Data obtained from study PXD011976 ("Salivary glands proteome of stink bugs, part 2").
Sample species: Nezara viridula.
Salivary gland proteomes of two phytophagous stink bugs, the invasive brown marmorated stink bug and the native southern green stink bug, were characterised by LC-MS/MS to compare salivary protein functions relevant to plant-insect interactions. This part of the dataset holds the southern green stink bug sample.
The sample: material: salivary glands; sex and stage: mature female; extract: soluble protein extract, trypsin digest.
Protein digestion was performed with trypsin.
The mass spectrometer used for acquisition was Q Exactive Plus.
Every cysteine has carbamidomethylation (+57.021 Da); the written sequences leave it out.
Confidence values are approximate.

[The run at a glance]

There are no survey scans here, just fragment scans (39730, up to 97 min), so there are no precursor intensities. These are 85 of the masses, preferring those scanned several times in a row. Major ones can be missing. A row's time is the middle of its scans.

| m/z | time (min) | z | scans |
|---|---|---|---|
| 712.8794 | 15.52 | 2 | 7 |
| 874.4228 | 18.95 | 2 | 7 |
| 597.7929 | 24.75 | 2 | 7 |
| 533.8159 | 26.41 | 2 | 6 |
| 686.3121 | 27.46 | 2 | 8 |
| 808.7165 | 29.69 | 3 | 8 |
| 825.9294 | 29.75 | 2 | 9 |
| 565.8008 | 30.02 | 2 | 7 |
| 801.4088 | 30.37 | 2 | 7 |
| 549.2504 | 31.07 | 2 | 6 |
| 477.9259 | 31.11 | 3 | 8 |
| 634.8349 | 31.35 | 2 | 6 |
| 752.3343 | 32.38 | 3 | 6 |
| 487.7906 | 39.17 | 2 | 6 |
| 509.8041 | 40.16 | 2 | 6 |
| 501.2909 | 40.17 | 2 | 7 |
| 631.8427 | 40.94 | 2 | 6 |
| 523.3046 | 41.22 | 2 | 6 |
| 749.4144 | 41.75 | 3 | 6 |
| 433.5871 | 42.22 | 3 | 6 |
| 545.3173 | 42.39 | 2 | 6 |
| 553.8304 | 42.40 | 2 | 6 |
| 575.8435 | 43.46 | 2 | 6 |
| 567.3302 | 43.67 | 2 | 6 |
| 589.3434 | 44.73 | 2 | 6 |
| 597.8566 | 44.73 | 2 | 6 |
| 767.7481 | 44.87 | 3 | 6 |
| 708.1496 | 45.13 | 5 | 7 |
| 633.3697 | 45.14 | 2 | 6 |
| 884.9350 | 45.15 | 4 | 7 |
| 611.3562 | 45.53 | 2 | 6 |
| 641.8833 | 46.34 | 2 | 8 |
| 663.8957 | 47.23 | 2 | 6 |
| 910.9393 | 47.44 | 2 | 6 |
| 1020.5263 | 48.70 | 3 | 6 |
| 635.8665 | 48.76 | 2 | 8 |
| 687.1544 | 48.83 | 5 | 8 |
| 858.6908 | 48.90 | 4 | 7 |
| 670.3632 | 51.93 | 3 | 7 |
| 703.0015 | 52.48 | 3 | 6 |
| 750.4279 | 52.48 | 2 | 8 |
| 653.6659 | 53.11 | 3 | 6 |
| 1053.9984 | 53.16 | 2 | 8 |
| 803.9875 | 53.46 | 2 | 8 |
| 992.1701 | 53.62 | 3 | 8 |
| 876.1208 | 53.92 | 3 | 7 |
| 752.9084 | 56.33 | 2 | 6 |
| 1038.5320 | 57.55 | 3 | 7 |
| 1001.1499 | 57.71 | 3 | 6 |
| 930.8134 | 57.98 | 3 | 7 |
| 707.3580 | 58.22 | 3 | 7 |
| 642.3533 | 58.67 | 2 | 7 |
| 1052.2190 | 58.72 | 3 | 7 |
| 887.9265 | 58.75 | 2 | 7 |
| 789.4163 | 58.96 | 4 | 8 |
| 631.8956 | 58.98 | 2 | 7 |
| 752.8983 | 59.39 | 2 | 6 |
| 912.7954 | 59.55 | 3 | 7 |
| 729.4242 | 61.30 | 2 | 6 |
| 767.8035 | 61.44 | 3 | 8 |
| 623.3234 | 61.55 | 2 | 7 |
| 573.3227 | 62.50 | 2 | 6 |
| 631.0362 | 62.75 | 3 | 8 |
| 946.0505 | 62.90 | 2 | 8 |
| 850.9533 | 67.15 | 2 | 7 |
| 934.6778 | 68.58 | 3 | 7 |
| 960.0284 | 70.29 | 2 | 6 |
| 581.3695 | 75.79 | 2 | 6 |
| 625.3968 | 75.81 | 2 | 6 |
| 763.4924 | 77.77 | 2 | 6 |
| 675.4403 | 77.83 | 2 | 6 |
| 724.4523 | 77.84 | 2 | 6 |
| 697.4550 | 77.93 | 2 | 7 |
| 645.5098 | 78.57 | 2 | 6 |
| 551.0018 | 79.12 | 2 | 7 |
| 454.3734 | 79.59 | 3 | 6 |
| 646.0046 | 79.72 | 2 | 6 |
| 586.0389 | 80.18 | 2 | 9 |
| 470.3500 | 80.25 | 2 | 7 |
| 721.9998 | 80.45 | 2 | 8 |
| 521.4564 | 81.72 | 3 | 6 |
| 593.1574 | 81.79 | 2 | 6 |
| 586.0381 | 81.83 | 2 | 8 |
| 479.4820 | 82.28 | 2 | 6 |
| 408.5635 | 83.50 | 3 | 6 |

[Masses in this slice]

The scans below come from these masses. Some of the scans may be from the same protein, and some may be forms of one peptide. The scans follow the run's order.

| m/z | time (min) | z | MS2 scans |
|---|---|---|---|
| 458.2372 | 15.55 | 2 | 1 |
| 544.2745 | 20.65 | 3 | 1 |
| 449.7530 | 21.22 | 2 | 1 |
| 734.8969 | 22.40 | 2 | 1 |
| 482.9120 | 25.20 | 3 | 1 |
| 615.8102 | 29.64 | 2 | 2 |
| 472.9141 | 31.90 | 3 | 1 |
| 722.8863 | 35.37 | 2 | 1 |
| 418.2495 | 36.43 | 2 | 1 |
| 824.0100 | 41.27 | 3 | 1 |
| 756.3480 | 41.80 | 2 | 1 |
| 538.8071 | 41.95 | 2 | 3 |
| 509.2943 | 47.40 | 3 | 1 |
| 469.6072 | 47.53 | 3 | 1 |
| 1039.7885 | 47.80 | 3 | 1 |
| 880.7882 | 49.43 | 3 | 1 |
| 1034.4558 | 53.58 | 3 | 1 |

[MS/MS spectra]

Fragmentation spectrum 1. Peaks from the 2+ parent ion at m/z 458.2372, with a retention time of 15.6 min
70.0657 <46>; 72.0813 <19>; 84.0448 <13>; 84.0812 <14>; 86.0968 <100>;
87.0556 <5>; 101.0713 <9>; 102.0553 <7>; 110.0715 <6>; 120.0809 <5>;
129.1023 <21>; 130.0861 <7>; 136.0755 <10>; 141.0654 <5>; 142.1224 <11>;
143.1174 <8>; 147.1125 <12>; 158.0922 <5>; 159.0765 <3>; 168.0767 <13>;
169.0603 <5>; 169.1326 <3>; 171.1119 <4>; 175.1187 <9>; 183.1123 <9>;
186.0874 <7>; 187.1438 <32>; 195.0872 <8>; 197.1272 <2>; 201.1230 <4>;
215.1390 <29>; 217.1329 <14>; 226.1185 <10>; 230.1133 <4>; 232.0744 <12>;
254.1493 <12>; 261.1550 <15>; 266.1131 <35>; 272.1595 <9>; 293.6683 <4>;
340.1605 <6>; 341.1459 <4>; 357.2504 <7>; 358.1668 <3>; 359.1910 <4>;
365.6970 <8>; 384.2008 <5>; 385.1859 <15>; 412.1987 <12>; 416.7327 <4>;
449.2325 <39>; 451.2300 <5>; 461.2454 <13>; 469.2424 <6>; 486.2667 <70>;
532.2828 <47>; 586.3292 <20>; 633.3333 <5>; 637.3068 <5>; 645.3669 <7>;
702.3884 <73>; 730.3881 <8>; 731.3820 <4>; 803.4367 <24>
Possible sequences:
* QGPFPQNK | 99%
Source protein: SAM-dependent MTase RsmB/NOP-type domain-containing protein (NEZAVI_LOCUS7175, A0A9P0MFY4)
Annotation: {"147.1125": "y1", "261.1550": "y2", "486.2667": "y4", "633.3333": "y5", "730.3881": "y6", "365.6970": "y6(2+)", "186.0874": "b2", "129.1023": "y1-H2O", "130.0861": "y1-NH3", "469.2424": "y4-NH3", "168.0767": "b2-H2O", "169.0603": "b2-NH3", "266.1131": "b3-NH3", "412.1987": "b4-H2O", "637.3068": "b6-H2O", "101.0713": "a1", "158.0922": "a2", "449.2325": "precursor-H2O(2+)", "340.1605": "int(PQN)", "70.0657": "Imm-P", "84.0448": "Imm-Q-NH3", "84.0812": "Imm-K-NH3", "87.0556": "Imm-N", "120.0809": "Imm-F"}

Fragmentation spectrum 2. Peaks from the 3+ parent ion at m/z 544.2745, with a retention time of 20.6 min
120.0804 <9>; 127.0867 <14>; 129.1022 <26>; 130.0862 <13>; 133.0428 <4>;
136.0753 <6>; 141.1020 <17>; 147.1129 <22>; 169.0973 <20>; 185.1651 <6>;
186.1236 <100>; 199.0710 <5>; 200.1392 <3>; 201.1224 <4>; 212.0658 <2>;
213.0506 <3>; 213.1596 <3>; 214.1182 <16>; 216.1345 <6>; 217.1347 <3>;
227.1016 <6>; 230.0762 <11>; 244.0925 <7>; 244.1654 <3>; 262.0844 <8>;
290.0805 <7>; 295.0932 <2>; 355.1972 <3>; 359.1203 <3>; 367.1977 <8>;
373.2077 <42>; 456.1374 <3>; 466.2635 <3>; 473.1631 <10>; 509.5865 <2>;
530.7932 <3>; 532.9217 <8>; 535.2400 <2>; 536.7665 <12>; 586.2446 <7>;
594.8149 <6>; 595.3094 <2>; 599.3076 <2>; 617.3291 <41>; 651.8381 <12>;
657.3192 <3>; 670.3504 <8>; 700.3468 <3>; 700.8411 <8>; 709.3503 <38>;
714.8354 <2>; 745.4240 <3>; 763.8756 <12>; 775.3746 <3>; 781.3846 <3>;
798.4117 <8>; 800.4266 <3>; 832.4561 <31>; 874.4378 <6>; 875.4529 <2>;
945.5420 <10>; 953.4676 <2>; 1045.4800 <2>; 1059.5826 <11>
Possible sequences:
* NVDNENISKPFPEK | 99%
Source protein: SAM-dependent MTase RsmB/NOP-type domain-containing protein (NEZAVI_LOCUS7175, A0A9P0MFY4)
Annotation: {"147.1129": "y1", "373.2077": "y3", "617.3291": "y5", "745.4240": "y6", "832.4561": "y7", "945.5420": "y8", "1059.5826": "y9", "594.8149": "y10(2+)", "651.8381": "y11(2+)", "709.3503": "y12(2+)", "214.1182": "b2", "129.1022": "y1-H2O", "130.0862": "y1-NH3", "355.1972": "y3-H2O", "700.3468": "y12-H2O(2+)", "700.8411": "y12-NH3(2+)", "186.1236": "a2", "201.1224": "int(IS)", "216.1345": "int(SK)", "227.1016": "int(PE)", "230.0762": "int(DN)", "244.0925": "int(NE)", "359.1203": "int(DNE)", "473.1631": "int(DNEN)", "120.0804": "Imm-F"}

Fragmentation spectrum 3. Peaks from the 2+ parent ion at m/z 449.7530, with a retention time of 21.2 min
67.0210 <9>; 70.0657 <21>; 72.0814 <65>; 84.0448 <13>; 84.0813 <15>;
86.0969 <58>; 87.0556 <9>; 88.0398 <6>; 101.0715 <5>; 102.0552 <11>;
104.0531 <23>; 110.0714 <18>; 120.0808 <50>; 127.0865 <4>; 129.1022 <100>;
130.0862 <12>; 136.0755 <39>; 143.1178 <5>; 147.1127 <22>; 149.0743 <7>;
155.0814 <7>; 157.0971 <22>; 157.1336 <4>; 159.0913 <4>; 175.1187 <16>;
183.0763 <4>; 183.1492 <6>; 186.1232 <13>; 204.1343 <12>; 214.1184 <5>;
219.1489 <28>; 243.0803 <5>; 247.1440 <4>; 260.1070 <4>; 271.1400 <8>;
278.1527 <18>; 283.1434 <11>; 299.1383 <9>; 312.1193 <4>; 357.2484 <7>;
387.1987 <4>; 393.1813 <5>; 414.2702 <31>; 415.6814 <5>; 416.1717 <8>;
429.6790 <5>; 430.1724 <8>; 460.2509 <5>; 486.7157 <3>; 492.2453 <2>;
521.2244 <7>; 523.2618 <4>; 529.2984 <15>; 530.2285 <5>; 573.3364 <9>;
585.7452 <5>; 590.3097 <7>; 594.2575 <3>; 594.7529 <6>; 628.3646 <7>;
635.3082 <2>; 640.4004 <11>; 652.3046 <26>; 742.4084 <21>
Possible sequences:
* GVNVDPIGK | 99%
Source protein: SAM-dependent MTase RsmB/NOP-type domain-containing protein (NEZAVI_LOCUS7175, A0A9P0MFY4)
Annotation: {"147.1127": "y1", "204.1343": "y2", "414.2702": "y4", "529.2984": "y5", "628.3646": "y6", "742.4084": "y7", "157.0971": "b2", "271.1400": "b3", "130.0862": "y1-NH3", "186.1232": "y2-H2O", "129.1022": "a2", "214.1184": "int(VN)", "70.0657": "Imm-P", "72.0814": "Imm-V", "84.0813": "Imm-K-NH3", "86.0969": "Imm-L/I", "87.0556": "Imm-N", "88.0398": "Imm-D"}

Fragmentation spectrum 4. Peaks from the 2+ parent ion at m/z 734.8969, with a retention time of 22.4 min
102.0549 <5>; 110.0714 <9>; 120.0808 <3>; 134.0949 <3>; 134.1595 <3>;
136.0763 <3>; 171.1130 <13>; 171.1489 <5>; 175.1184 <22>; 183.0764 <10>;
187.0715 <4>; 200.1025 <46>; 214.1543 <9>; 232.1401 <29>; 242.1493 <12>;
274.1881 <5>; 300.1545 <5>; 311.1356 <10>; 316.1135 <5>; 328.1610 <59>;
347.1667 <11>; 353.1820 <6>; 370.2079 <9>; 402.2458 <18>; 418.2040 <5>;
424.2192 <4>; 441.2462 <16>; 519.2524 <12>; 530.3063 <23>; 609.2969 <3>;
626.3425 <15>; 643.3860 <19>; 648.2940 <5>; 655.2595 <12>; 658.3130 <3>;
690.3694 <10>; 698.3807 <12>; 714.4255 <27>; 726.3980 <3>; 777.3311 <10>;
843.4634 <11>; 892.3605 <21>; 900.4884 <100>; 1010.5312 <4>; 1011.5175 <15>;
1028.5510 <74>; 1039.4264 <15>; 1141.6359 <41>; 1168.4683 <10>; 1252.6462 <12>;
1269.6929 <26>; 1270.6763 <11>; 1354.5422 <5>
Possible sequences:
* AQQLQGEALQQVR | 99%
Source protein: Signal transducer and activator of transcription (NEZAVI_LOCUS1269, A0A9P0GXQ9)
Annotation: {"175.1184": "y1", "274.1881": "y2", "402.2458": "y3", "530.3063": "y4", "643.3860": "y5", "714.4255": "y6", "843.4634": "y7", "900.4884": "y8", "1028.5510": "y9", "1141.6359": "y10", "1269.6929": "y11", "200.1025": "b2", "328.1610": "b3", "441.2462": "b4", "1010.5312": "y9-H2O", "1011.5175": "y9-NH3", "1252.6462": "y11-NH3", "626.3425": "y11-H2O(2+)", "690.3694": "y12-H2O(2+)", "183.0764": "b2-NH3", "311.1356": "b3-NH3", "424.2192": "b4-NH3", "609.2969": "b6-NH3", "187.0715": "int(GE)", "214.1543": "int(QL-CO)", "242.1493": "int(QL)", "370.2079": "int(QQL)", "102.0549": "Imm-E"}
Further peaks fit a co-eluting peptide: LGEEFDEETADGR, charge 2, m/z 734.31; its peaks: b2 171.1130, y2 232.1401, b3 300.1545, y3 347.1667, y4 418.2040, y5 519.2524, y6 648.2940, y8 892.3605, y9 1039.4264, y10 1168.4683, y12 1354.5422

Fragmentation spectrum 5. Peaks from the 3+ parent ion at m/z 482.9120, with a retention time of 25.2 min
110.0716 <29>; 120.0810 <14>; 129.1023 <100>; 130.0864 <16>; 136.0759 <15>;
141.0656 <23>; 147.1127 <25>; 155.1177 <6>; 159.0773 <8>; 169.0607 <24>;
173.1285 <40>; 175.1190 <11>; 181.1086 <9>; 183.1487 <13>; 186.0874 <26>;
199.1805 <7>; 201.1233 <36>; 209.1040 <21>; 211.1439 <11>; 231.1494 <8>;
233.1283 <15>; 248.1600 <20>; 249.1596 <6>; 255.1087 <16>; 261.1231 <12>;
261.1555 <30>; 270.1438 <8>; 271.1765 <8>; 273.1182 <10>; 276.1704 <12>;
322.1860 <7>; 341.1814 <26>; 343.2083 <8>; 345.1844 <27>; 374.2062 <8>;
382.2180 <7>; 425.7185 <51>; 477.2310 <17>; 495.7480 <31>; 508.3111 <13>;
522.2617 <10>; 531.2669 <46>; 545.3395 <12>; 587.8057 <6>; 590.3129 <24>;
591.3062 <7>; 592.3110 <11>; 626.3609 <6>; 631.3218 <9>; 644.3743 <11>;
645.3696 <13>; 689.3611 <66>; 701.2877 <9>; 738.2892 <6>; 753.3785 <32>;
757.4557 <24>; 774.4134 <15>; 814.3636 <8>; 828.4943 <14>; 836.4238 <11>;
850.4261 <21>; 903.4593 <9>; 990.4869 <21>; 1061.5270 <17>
Possible sequences:
* ANSLASEEHFITK | 99%
Source protein: Signal transducer and activator of transcription (NEZAVI_LOCUS1269, A0A9P0GXQ9)
Annotation: {"147.1127": "y1", "248.1600": "y2", "508.3111": "y4", "645.3696": "y5", "774.4134": "y6", "903.4593": "y7", "990.4869": "y8", "495.7480": "y8(2+)", "1061.5270": "y9", "531.2669": "y9(2+)", "587.8057": "y10(2+)", "631.3218": "y11(2+)", "186.0874": "b2", "273.1182": "b3", "129.1023": "y1-H2O", "130.0864": "y1-NH3", "522.2617": "y9-H2O(2+)", "169.0607": "b2-NH3", "255.1087": "b3-H2O", "477.2310": "precursor-NH3(3+)", "110.0716": "Imm-H", "120.0810": "Imm-F"}

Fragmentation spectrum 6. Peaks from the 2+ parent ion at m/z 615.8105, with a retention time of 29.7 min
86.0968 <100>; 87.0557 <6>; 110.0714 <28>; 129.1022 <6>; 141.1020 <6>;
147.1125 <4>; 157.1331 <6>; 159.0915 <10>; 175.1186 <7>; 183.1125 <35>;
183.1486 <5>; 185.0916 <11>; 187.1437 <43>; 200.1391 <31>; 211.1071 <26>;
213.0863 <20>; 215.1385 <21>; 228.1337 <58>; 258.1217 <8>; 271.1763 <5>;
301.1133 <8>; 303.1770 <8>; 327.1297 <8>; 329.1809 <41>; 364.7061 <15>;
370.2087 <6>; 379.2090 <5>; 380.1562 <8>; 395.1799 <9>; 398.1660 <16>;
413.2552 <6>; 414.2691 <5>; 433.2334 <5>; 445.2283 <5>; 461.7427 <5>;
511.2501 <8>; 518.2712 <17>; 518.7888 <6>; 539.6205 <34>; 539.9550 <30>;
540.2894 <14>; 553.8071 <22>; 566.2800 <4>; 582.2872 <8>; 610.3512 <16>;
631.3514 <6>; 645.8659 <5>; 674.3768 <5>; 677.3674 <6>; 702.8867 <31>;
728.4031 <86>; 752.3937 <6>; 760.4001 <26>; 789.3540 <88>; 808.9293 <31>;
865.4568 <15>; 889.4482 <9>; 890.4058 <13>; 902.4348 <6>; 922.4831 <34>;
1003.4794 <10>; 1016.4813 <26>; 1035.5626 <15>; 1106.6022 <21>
Possible sequences:
* TINIPEMEQR | 75%
* other | 25%
Source protein: SAM-dependent MTase RsmB/NOP-type domain-containing protein (NEZAVI_LOCUS7175, A0A9P0MFY4), if the peptide is right
Annotation: {"175.1186": "y1", "303.1770": "y2", "789.3540": "y6", "395.1799": "y6(2+)", "902.4348": "y7", "1016.4813": "y8", "215.1385": "b2", "329.1809": "b3", "187.1437": "a2", "86.0968": "Imm-L/I", "87.0557": "Imm-N"}

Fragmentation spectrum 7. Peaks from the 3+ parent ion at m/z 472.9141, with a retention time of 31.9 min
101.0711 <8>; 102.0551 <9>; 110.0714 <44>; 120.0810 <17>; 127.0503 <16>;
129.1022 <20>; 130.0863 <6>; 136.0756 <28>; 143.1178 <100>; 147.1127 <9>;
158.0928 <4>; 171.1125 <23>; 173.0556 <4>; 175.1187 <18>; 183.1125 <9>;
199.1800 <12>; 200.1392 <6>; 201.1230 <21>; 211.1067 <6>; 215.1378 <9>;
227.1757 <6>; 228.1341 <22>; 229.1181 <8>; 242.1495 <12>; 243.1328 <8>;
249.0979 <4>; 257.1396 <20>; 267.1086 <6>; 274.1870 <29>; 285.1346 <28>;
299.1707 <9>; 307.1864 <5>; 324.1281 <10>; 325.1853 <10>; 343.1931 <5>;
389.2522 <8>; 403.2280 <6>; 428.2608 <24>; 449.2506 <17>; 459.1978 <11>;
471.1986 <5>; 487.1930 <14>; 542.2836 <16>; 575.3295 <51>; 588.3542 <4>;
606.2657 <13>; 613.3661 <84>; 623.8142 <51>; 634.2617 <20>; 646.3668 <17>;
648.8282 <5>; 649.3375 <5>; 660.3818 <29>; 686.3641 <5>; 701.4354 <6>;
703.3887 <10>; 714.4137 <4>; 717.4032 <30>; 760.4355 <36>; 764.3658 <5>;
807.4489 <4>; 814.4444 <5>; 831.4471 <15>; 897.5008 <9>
Possible sequences:
* AVYGEHFPIEVR | 99%
Source protein: Signal transducer and activator of transcription (NEZAVI_LOCUS1269, A0A9P0GXQ9)
Annotation: {"175.1187": "y1", "274.1870": "y2", "403.2280": "y3", "613.3661": "y5", "307.1864": "y5(2+)", "760.4355": "y6", "897.5008": "y7", "449.2506": "y7(2+)", "542.2836": "y9(2+)", "623.8142": "y10(2+)", "171.1125": "b2", "158.0928": "y1-NH3", "143.1178": "a2", "201.1230": "int(EV-CO)", "211.1067": "int(EV-H2O)", "215.1378": "int(IE-CO)", "229.1181": "int(EV)", "243.1328": "int(IE)", "249.0979": "int(EH-H2O)", "257.1396": "int(HF-CO)", "267.1086": "int(EH)", "285.1346": "int(HF)", "324.1281": "int(GEH)", "471.1986": "int(GEHF)", "487.1930": "int(YGEH)", "102.0551": "Imm-E", "110.0714": "Imm-H", "120.0810": "Imm-F", "136.0756": "Imm-Y"}
Further peaks fit a co-eluting peptide: LNAAWLTR, charge 2, m/z 472.77; its peaks: b2 228.1341, b3 299.1707, y3 389.2522, y4 575.3295, y5 646.3668, y6 717.4032, y7 831.4471

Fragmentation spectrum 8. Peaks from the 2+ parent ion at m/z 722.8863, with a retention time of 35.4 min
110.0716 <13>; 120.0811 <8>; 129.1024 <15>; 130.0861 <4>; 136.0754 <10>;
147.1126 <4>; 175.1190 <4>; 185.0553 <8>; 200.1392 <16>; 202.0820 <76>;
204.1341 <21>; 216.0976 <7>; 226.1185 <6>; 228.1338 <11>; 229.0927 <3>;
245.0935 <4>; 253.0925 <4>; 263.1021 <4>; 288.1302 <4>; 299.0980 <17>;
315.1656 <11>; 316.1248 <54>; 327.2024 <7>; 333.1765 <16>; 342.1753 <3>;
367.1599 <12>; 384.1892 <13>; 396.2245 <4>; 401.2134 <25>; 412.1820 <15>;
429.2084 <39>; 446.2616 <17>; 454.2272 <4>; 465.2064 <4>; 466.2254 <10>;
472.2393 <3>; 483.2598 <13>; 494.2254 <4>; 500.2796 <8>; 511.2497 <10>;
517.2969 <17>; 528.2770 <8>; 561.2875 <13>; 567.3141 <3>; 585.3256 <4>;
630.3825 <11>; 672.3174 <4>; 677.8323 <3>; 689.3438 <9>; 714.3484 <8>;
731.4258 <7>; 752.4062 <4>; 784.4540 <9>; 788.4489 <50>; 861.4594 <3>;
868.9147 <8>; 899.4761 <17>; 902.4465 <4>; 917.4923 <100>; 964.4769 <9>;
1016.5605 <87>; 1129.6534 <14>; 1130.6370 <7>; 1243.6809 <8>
Possible sequences:
* SNNLVEGTLALEGK | 99%
Source protein: SAM-dependent MTase RsmB/NOP-type domain-containing protein (NEZAVI_LOCUS7175, A0A9P0MFY4)
Annotation: {"147.1126": "y1", "204.1341": "y2", "333.1765": "y3", "446.2616": "y4", "517.2969": "y5", "630.3825": "y6", "731.4258": "y7", "788.4489": "y8", "917.4923": "y9", "1016.5605": "y10", "1129.6534": "y11", "1243.6809": "y12", "202.0820": "b2", "316.1248": "b3", "429.2084": "b4", "528.2770": "b5", "129.1024": "y1-H2O", "130.0861": "y1-NH3", "315.1656": "y3-H2O", "899.4761": "y9-H2O", "185.0553": "b2-NH3", "299.0980": "b3-NH3", "412.1820": "b4-NH3", "511.2497": "b5-NH3", "288.1302": "a3", "401.2134": "a4", "500.2796": "a5", "200.1392": "int(NL-CO)", "228.1338": "int(NL)", "229.0927": "int(NN)", "327.2024": "int(NLV)", "342.1753": "int(NNL)"}

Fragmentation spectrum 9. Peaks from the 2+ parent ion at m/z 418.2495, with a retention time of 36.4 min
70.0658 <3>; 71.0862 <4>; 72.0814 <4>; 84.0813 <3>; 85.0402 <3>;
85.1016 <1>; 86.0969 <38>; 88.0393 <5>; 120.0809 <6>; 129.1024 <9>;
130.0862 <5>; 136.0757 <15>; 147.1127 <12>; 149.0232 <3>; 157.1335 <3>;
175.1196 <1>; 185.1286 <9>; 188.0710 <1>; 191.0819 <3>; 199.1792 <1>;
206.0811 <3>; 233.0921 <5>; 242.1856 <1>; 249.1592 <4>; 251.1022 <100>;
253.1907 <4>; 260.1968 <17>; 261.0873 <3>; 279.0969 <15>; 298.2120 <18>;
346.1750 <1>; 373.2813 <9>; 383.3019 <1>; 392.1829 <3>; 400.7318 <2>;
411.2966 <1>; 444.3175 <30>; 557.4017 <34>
Possible sequences:
* DYIALLK | 99%
Source protein: SAM-dependent MTase RsmB/NOP-type domain-containing protein (NEZAVI_LOCUS7175, A0A9P0MFY4)
Annotation: {"147.1127": "y1", "260.1968": "y2", "373.2813": "y3", "444.3175": "y4", "557.4017": "y5", "279.0969": "b2", "392.1829": "b3", "129.1024": "y1-H2O", "130.0862": "y1-NH3", "242.1856": "y2-H2O", "261.0873": "b2-H2O", "88.0393": "a1", "251.1022": "a2", "157.1335": "int(IA-CO)", "185.1286": "int(IA)", "298.2120": "int(IAL)", "411.2966": "int(IALL)", "84.0813": "Imm-K-NH3", "86.0969": "Imm-L/I", "136.0757": "Imm-Y"}

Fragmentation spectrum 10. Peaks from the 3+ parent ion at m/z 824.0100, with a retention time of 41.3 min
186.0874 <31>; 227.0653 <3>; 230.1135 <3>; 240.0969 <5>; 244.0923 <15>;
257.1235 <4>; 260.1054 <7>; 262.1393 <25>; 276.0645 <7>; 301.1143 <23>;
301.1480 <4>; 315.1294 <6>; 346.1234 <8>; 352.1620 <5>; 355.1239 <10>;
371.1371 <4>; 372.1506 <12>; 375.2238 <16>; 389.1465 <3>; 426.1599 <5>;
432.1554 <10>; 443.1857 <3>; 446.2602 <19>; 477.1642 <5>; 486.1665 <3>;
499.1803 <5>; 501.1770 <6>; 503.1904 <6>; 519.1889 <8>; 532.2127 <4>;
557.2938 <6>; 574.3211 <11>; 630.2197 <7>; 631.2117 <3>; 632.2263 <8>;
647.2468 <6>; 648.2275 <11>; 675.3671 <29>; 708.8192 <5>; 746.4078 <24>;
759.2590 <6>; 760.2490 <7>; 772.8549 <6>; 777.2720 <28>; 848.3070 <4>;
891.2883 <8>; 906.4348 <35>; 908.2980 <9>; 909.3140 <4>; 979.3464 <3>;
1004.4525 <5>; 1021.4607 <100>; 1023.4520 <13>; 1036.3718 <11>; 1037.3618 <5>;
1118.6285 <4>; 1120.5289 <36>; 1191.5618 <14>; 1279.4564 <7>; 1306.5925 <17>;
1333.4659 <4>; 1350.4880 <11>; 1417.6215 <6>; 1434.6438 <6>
Possible sequences:
* NADMSEEMQQDAVDCATQALDK | 99%
Source protein: Dynein light chain (NEZAVI_LOCUS24, A0A9P0DZW5)
Annotation: {"262.1393": "y2", "375.2238": "y3", "446.2602": "y4", "574.3211": "y5", "675.3671": "y6", "746.4078": "y7", "906.4348": "y8", "1021.4607": "y9", "1120.5289": "y10", "1191.5618": "y11", "1306.5925": "y12", "1434.6438": "y13", "186.0874": "b2", "301.1143": "b3", "432.1554": "b4", "519.1889": "b5", "648.2275": "b6", "777.2720": "b7", "1036.3718": "b9", "1279.4564": "b11", "1350.4880": "b12", "557.2938": "y5-NH3", "1417.6215": "y13-NH3", "708.8192": "y13-H2O(2+)", "772.8549": "y14-H2O(2+)", "501.1770": "b5-H2O", "630.2197": "b6-H2O", "759.2590": "b7-H2O", "760.2490": "b7-NH3", "891.2883": "b8-NH3", "1333.4659": "b12-NH3", "230.1135": "int(TQ)", "244.0923": "int(QD)", "257.1235": "int(QQ)", "260.1054": "int(MQ)", "276.0645": "int(DC)", "301.1480": "int(ATQ)", "315.1294": "int(QDA)", "346.1234": "int(SEE)", "371.1371": "int(EMQ-H2O)", "372.1506": "int(QQD)", "389.1465": "int(EMQ)", "443.1857": "int(QQDA)", "477.1642": "int(MSEE)", "503.1904": "int(MQQD)"}

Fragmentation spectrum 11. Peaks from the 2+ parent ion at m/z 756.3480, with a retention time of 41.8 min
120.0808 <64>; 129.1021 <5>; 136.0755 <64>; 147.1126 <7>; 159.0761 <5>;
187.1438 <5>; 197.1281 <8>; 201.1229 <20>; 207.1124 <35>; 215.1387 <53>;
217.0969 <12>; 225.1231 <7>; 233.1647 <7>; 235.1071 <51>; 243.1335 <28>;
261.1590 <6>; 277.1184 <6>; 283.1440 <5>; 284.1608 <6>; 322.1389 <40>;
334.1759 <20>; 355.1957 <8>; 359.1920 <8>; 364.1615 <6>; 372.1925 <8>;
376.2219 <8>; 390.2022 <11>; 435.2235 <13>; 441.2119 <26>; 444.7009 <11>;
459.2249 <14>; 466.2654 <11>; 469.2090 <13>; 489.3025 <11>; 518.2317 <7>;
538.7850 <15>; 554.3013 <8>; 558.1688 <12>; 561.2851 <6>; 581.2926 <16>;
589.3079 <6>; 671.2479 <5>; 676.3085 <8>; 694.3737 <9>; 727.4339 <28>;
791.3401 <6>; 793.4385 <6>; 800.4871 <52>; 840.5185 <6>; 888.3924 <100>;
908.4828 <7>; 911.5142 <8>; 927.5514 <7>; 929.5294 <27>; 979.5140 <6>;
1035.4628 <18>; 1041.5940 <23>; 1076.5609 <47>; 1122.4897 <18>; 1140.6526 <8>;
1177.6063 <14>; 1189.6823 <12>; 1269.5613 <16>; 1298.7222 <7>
Possible sequences:
* EIFSFPDDDDIAK | 99%
Source protein: SAM-dependent MTase RsmB/NOP-type domain-containing protein (NEZAVI_LOCUS7175, A0A9P0MFY4)
Annotation: {"147.1126": "y1", "561.2851": "y5", "676.3085": "y6", "791.3401": "y7", "888.3924": "y8", "444.7009": "y8(2+)", "1035.4628": "y9", "518.2317": "y9(2+)", "1122.4897": "y10", "1269.5613": "y11", "243.1335": "b2", "390.2022": "b3", "129.1021": "y1-H2O", "201.1229": "y2-NH3", "225.1231": "b2-H2O", "372.1925": "b3-H2O", "459.2249": "b4-H2O", "215.1387": "a2", "558.1688": "int(PDDDD)", "671.2479": "int(PDDDDI)", "120.0808": "Imm-F"}
Further peaks fit a co-eluting peptide: LTSAVNSLPQLLEK, charge 2, m/z 756.94; its peaks: y6 727.4339, y7 840.5185, y8 927.5514, y9 1041.5940, y10 1140.6526, y12 1298.7222

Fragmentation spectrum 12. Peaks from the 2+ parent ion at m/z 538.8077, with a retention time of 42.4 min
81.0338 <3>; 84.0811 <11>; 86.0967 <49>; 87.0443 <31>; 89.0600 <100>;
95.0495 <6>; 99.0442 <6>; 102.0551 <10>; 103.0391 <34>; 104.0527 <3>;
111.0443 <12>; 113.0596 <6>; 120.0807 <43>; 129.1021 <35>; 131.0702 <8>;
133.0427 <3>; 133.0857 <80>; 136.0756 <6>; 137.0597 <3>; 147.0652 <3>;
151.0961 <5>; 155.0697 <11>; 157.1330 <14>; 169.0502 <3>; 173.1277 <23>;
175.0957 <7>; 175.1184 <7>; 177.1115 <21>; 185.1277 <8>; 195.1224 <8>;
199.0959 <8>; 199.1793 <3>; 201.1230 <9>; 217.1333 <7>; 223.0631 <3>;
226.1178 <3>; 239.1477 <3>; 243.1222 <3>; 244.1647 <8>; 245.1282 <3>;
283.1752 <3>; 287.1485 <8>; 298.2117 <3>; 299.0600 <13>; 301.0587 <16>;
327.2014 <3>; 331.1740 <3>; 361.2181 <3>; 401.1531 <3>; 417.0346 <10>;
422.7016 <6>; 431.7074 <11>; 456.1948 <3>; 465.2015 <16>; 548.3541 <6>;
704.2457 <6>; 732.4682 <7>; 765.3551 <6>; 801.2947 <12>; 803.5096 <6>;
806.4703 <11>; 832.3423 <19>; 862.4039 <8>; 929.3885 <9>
Possible sequences:
* GSEAALFILR | 35%
* other | 65%
Source protein: N-acetyltransferase domain-containing protein (NEZAVI_LOCUS9729, A0A9P0HF51), if the peptide is right
Annotation: {"175.1184": "y1", "548.3541": "y4", "732.4682": "y6", "803.5096": "y7", "86.0967": "Imm-L/I", "102.0551": "Imm-E", "120.0807": "Imm-F"}
Further peaks fit a co-eluting peptide: AILVDLEPGTMDSVR, charge 3, m/z 539.28; its peaks: b2 185.1277, b3 298.2117, y3 361.2181, y7 765.3551, y8 862.4039

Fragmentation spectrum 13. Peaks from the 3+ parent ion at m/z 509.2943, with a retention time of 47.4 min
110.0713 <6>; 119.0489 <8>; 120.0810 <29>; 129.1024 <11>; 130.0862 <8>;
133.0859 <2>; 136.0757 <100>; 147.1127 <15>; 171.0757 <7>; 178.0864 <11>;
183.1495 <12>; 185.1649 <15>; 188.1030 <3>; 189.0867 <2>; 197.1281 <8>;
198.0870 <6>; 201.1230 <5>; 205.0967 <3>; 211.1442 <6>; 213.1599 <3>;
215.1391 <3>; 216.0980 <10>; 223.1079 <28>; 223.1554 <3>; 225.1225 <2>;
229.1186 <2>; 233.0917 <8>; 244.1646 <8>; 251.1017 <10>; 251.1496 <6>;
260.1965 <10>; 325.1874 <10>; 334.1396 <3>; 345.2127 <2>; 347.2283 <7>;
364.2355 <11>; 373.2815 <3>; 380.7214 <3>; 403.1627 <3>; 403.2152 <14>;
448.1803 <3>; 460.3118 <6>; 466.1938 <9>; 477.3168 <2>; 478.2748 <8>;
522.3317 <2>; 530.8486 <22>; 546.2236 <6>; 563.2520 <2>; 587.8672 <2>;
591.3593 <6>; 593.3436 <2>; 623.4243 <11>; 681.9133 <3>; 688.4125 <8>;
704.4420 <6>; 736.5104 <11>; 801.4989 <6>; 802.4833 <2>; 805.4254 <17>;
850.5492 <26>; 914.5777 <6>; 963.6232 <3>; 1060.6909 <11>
Possible sequences:
* YSTNPLNLIHIIK | 99%
Source protein: Signal transducer and activator of transcription (NEZAVI_LOCUS1269, A0A9P0GXQ9)
Annotation: {"147.1127": "y1", "260.1965": "y2", "373.2815": "y3", "623.4243": "y5", "736.5104": "y6", "850.5492": "y7", "963.6232": "y8", "1060.6909": "y9", "530.8486": "y9(2+)", "587.8672": "y10(2+)", "681.9133": "y12(2+)", "251.1017": "b2", "466.1938": "b4", "563.2520": "b5", "129.1024": "y1-H2O", "130.0862": "y1-NH3", "522.3317": "y9-NH3(2+)", "233.0917": "b2-H2O", "334.1396": "b3-H2O", "448.1803": "b4-H2O", "546.2236": "b5-NH3", "223.1079": "a2", "171.0757": "int(ST-H2O)", "183.1495": "int(PL-CO)", "188.1030": "int(TN-CO)", "189.0867": "int(ST)", "198.0870": "int(TN-H2O)", "211.1442": "int(PL)", "216.0980": "int(TN)", "223.1554": "int(IH-CO)", "251.1496": "int(IH)", "325.1874": "int(NPL)", "364.2355": "int(LIH)", "477.3168": "int(LIHI)", "478.2748": "int(NLIH)", "688.4125": "int(PLNLIH)", "110.0713": "Imm-H", "136.0757": "Imm-Y"}

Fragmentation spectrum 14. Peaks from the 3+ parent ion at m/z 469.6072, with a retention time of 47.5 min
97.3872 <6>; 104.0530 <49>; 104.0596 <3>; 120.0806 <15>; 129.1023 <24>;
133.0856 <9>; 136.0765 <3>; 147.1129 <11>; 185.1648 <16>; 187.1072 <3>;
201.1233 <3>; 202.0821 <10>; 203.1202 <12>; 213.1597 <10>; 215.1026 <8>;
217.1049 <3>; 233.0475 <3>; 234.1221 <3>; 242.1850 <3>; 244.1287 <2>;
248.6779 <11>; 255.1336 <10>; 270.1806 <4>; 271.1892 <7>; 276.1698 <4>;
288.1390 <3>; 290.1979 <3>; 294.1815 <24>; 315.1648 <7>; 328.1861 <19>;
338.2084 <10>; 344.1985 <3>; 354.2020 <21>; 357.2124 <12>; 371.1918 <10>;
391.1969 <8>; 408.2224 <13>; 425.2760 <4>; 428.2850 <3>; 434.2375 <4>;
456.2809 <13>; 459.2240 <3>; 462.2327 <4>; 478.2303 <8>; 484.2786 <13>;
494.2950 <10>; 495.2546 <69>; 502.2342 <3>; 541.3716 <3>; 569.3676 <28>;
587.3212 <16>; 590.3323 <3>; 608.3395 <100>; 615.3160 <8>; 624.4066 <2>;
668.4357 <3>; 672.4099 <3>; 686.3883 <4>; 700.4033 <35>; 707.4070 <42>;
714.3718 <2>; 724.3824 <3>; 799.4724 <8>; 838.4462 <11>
Possible sequences:
* IKDVLMVLSNFK | 99%
Source protein: SAM-dependent MTase RsmB/NOP-type domain-containing protein (NEZAVI_LOCUS7175, A0A9P0MFY4)
Annotation: {"147.1129": "y1", "294.1815": "y2", "408.2224": "y3", "495.2546": "y4", "608.3395": "y5", "707.4070": "y6", "838.4462": "y7", "242.1850": "b2", "357.2124": "b3", "456.2809": "b4", "569.3676": "b5", "700.4033": "b6", "799.4724": "b7", "129.1023": "y1-H2O", "276.1698": "y2-H2O", "391.1969": "y3-NH3", "478.2303": "y4-NH3", "590.3323": "y5-H2O", "428.2850": "a4", "541.3716": "a5", "672.4099": "a6", "185.1648": "int(VL-CO)", "187.1072": "int(DV-CO)", "201.1233": "int(LS)", "202.0821": "int(SN)", "213.1597": "int(VL)", "215.1026": "int(DV)", "244.1287": "int(KD)", "315.1648": "int(LSN)", "328.1861": "int(DVL)", "344.1985": "int(VLM)", "459.2240": "int(DVLM)", "462.2327": "int(LSNF)", "104.0530": "Imm-M", "120.0806": "Imm-F"}

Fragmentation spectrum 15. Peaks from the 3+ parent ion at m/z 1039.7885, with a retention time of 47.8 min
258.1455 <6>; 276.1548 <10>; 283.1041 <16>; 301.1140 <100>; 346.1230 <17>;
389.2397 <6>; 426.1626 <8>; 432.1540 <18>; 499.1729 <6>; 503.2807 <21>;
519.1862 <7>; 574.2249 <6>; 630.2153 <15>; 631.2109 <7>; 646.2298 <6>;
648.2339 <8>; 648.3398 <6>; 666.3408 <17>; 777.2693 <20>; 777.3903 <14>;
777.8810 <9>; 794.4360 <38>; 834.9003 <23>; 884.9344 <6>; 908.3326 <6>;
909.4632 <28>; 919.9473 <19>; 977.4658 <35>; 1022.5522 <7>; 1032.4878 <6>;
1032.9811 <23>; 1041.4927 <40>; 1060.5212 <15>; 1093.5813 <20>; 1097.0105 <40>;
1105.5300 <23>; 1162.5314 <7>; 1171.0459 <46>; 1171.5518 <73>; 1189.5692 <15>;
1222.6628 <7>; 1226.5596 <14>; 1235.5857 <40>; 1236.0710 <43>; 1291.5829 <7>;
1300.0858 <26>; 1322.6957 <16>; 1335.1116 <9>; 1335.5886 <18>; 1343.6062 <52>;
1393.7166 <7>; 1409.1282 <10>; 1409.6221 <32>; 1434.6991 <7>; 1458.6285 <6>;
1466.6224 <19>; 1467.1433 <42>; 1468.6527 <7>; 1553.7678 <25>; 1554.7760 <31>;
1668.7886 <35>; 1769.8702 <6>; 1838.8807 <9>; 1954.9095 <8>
Against scan 10, this peptide measures about 647.34 Da heavier. The peaks in common include scan 10's b3, b4, b5, b6 and b7. Moved by the same mass: that scan's y2 to 909.4632 (y7 here), y3 to 1022.5522 (y8 here), y4 to 1093.5813 (y9 here), y6 to 1322.6957 (y11 here), y7 to 1393.7166 (y12 here).
Possible sequences:
* NADMSEEMQQDAVDCATQALDKYNIEK | 99%
Source protein: Dynein light chain (NEZAVI_LOCUS24, A0A9P0DZW5)
Annotation: {"276.1548": "y2", "389.2397": "y3", "503.2807": "y4", "666.3408": "y5", "794.4360": "y6", "909.4632": "y7", "1022.5522": "y8", "1093.5813": "y9", "1322.6957": "y11", "1393.7166": "y12", "1553.7678": "y13", "777.3903": "y13(2+)", "1668.7886": "y14", "834.9003": "y14(2+)", "1838.8807": "y16", "919.9473": "y16(2+)", "977.4658": "y17(2+)", "1041.4927": "y18(2+)", "1105.5300": "y19(2+)", "1171.0459": "y20(2+)", "1235.5857": "y21(2+)", "1300.0858": "y22(2+)", "1343.6062": "y23(2+)", "1409.1282": "y24(2+)", "1466.6224": "y25(2+)", "301.1140": "b3", "432.1540": "b4", "519.1862": "b5", "648.2339": "b6", "777.2693": "b7", "258.1455": "y2-H2O", "648.3398": "y5-H2O", "1032.4878": "y18-H2O(2+)", "1032.9811": "y18-NH3(2+)", "1097.0105": "y19-NH3(2+)", "1162.5314": "y20-NH3(2+)", "1226.5596": "y21-H2O(2+)", "1291.5829": "y22-NH3(2+)", "1335.1116": "y23-NH3(2+)", "283.1041": "b3-H2O", "630.2153": "b6-H2O", "631.2109": "b6-NH3", "346.1230": "int(SEE)", "1171.5518": "y20(2+) isotope", "1409.6221": "y24(2+) isotope", "1554.7760": "y13 isotope"}

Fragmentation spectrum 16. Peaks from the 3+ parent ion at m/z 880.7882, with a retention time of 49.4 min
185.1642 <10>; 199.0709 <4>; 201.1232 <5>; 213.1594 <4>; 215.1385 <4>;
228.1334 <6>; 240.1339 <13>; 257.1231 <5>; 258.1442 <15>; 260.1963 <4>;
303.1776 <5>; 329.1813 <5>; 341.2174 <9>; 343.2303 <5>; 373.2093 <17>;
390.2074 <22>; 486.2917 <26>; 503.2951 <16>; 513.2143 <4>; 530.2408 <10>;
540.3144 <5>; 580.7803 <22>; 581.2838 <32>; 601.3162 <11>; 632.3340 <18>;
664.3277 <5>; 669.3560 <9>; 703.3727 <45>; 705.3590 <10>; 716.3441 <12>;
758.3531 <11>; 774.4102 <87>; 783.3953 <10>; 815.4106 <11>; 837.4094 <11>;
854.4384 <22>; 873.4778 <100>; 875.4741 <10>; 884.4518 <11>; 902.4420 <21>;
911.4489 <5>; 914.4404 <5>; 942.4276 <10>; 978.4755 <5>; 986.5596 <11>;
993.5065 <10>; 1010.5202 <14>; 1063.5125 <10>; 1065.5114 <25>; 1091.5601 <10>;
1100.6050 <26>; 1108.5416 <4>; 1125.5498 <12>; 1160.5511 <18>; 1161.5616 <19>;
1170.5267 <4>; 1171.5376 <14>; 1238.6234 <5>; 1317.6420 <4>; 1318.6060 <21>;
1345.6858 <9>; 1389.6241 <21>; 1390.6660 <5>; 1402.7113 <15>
Possible sequences:
* LVQQAENAGVDLGGGMNIVAAEISQR | 99%
Source protein: Signal transducer and activator of transcription (NEZAVI_LOCUS1269, A0A9P0GXQ9)
Annotation: {"303.1776": "y2", "390.2074": "y3", "503.2951": "y4", "632.3340": "y5", "703.3727": "y6", "774.4102": "y7", "873.4778": "y8", "986.5596": "y9", "1100.6050": "y10", "1345.6858": "y13", "1402.7113": "y14", "213.1594": "b2", "341.2174": "b3", "540.3144": "b5", "669.3560": "b6", "783.3953": "b7", "854.4384": "b8", "911.4489": "b9", "1010.5202": "b10", "1125.5498": "b11", "1238.6234": "b12", "837.4094": "b8-NH3", "993.5065": "b10-NH3", "185.1642": "a2", "201.1232": "int(IS)", "228.1334": "int(VQ)", "257.1231": "int(QQ)", "329.1813": "int(ISQ)"}

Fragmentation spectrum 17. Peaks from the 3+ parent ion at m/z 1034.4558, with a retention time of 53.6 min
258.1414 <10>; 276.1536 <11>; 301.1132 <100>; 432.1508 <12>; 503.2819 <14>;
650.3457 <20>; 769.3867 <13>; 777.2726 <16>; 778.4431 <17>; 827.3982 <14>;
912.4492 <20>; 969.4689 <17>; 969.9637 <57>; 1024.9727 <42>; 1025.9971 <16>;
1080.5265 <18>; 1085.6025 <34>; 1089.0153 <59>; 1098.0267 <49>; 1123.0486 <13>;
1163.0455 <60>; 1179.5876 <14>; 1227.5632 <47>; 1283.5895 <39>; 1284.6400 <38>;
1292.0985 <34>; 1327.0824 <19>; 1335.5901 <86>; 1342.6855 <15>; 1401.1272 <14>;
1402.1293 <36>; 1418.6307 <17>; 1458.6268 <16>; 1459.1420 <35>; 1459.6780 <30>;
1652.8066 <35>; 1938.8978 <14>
Compared with scan 10, this peptide measures about 631.34 Da heavier. Shared peaks include that scan's b3, b4 and b7. Shifted by that mass: scan 10's y9 to 1652.8066 (y14 here).
Possible sequences:
* NADMSEEMQQDAVDCATQALDKFNIEK | 99%
Source protein: a variant or close relative of Dynein light chain (NEZAVI_LOCUS24, A0A9P0DZW5)
Annotation: {"276.1536": "y2", "503.2819": "y4", "650.3457": "y5", "778.4431": "y6", "769.3867": "y13(2+)", "1652.8066": "y14", "969.4689": "y17(2+)", "1163.0455": "y20(2+)", "1227.5632": "y21(2+)", "1292.0985": "y22(2+)", "1335.5901": "y23(2+)", "1401.1272": "y24(2+)", "1458.6268": "y25(2+)", "301.1132": "b3", "432.1508": "b4", "777.2726": "b7", "258.1414": "y2-H2O", "1024.9727": "y18-NH3(2+)", "1089.0153": "y19-NH3(2+)", "1283.5895": "y22-NH3(2+)", "1327.0824": "y23-NH3(2+)"}

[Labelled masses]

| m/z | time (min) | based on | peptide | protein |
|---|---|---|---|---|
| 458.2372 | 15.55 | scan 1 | QGPFPQNK | SAM-dependent MTase RsmB/NOP-type domain-containing protein (A0A9P0MFY4) |
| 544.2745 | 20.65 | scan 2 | NVDNENISKPFPEK | SAM-dependent MTase RsmB/NOP-type domain-containing protein (A0A9P0MFY4) |
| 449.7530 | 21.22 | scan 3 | GVNVDPIGK | SAM-dependent MTase RsmB/NOP-type domain-containing protein (A0A9P0MFY4) |
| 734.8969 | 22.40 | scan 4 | AQQLQGEALQQVR | Signal transducer and activator of transcription (A0A9P0GXQ9) |
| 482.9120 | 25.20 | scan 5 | ANSLASEEHFITK | Signal transducer and activator of transcription (A0A9P0GXQ9) |
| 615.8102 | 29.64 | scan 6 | TINIPEMEQR (uncertain) | SAM-dependent MTase RsmB/NOP-type domain-containing protein (A0A9P0MFY4), if the peptide is right |
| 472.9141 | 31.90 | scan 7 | AVYGEHFPIEVR | Signal transducer and activator of transcription (A0A9P0GXQ9) |
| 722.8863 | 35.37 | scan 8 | SNNLVEGTLALEGK | SAM-dependent MTase RsmB/NOP-type domain-containing protein (A0A9P0MFY4) |
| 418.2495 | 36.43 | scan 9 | DYIALLK | SAM-dependent MTase RsmB/NOP-type domain-containing protein (A0A9P0MFY4) |
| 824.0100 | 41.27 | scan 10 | NADMSEEMQQDAVDCATQALDK | Dynein light chain (A0A9P0DZW5) |
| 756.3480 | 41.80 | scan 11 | EIFSFPDDDDIAK | SAM-dependent MTase RsmB/NOP-type domain-containing protein (A0A9P0MFY4) |
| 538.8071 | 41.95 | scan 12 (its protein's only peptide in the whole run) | GSEAALFILR (only a guess) | N-acetyltransferase domain-containing protein (A0A9P0HF51), if the peptide is right (rests on one peptide) |
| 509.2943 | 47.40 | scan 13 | YSTNPLNLIHIIK | Signal transducer and activator of transcription (A0A9P0GXQ9) |
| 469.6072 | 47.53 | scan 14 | IKDVLMVLSNFK | SAM-dependent MTase RsmB/NOP-type domain-containing protein (A0A9P0MFY4) |
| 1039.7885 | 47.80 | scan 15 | NADMSEEMQQDAVDCATQALDKYNIEK | Dynein light chain (A0A9P0DZW5) |
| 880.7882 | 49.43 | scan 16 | LVQQAENAGVDLGGGMNIVAAEISQR | Signal transducer and activator of transcription (A0A9P0GXQ9) |
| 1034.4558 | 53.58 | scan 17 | NADMSEEMQQDAVDCATQALDKFNIEK | a variant or close relative of Dynein light chain (A0A9P0DZW5) |

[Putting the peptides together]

- Scans 1, 2, 3, 8, 9, 11 and 14: 7 peptides of SAM-dependent MTase RsmB/NOP-type domain-containing protein (NEZAVI_LOCUS7175, A0A9P0MFY4). These scans cover residues 261-273, 284-295, 306-312, 373-381, 736-743, 926-939 and 960-973 of its 1010 residues. Scan 6 may belong here too.
- Scans 4, 5, 7, 13 and 16: 5 peptides of Signal transducer and activator of transcription (NEZAVI_LOCUS1269, A0A9P0GXQ9). These scans cover residues 7-31, 72-84, 98-110 and 119-144 of its 801 residues.
- Scans 10, 15 and 17: 3 peptides of Dynein light chain (NEZAVI_LOCUS24, A0A9P0DZW5) or of its close relatives.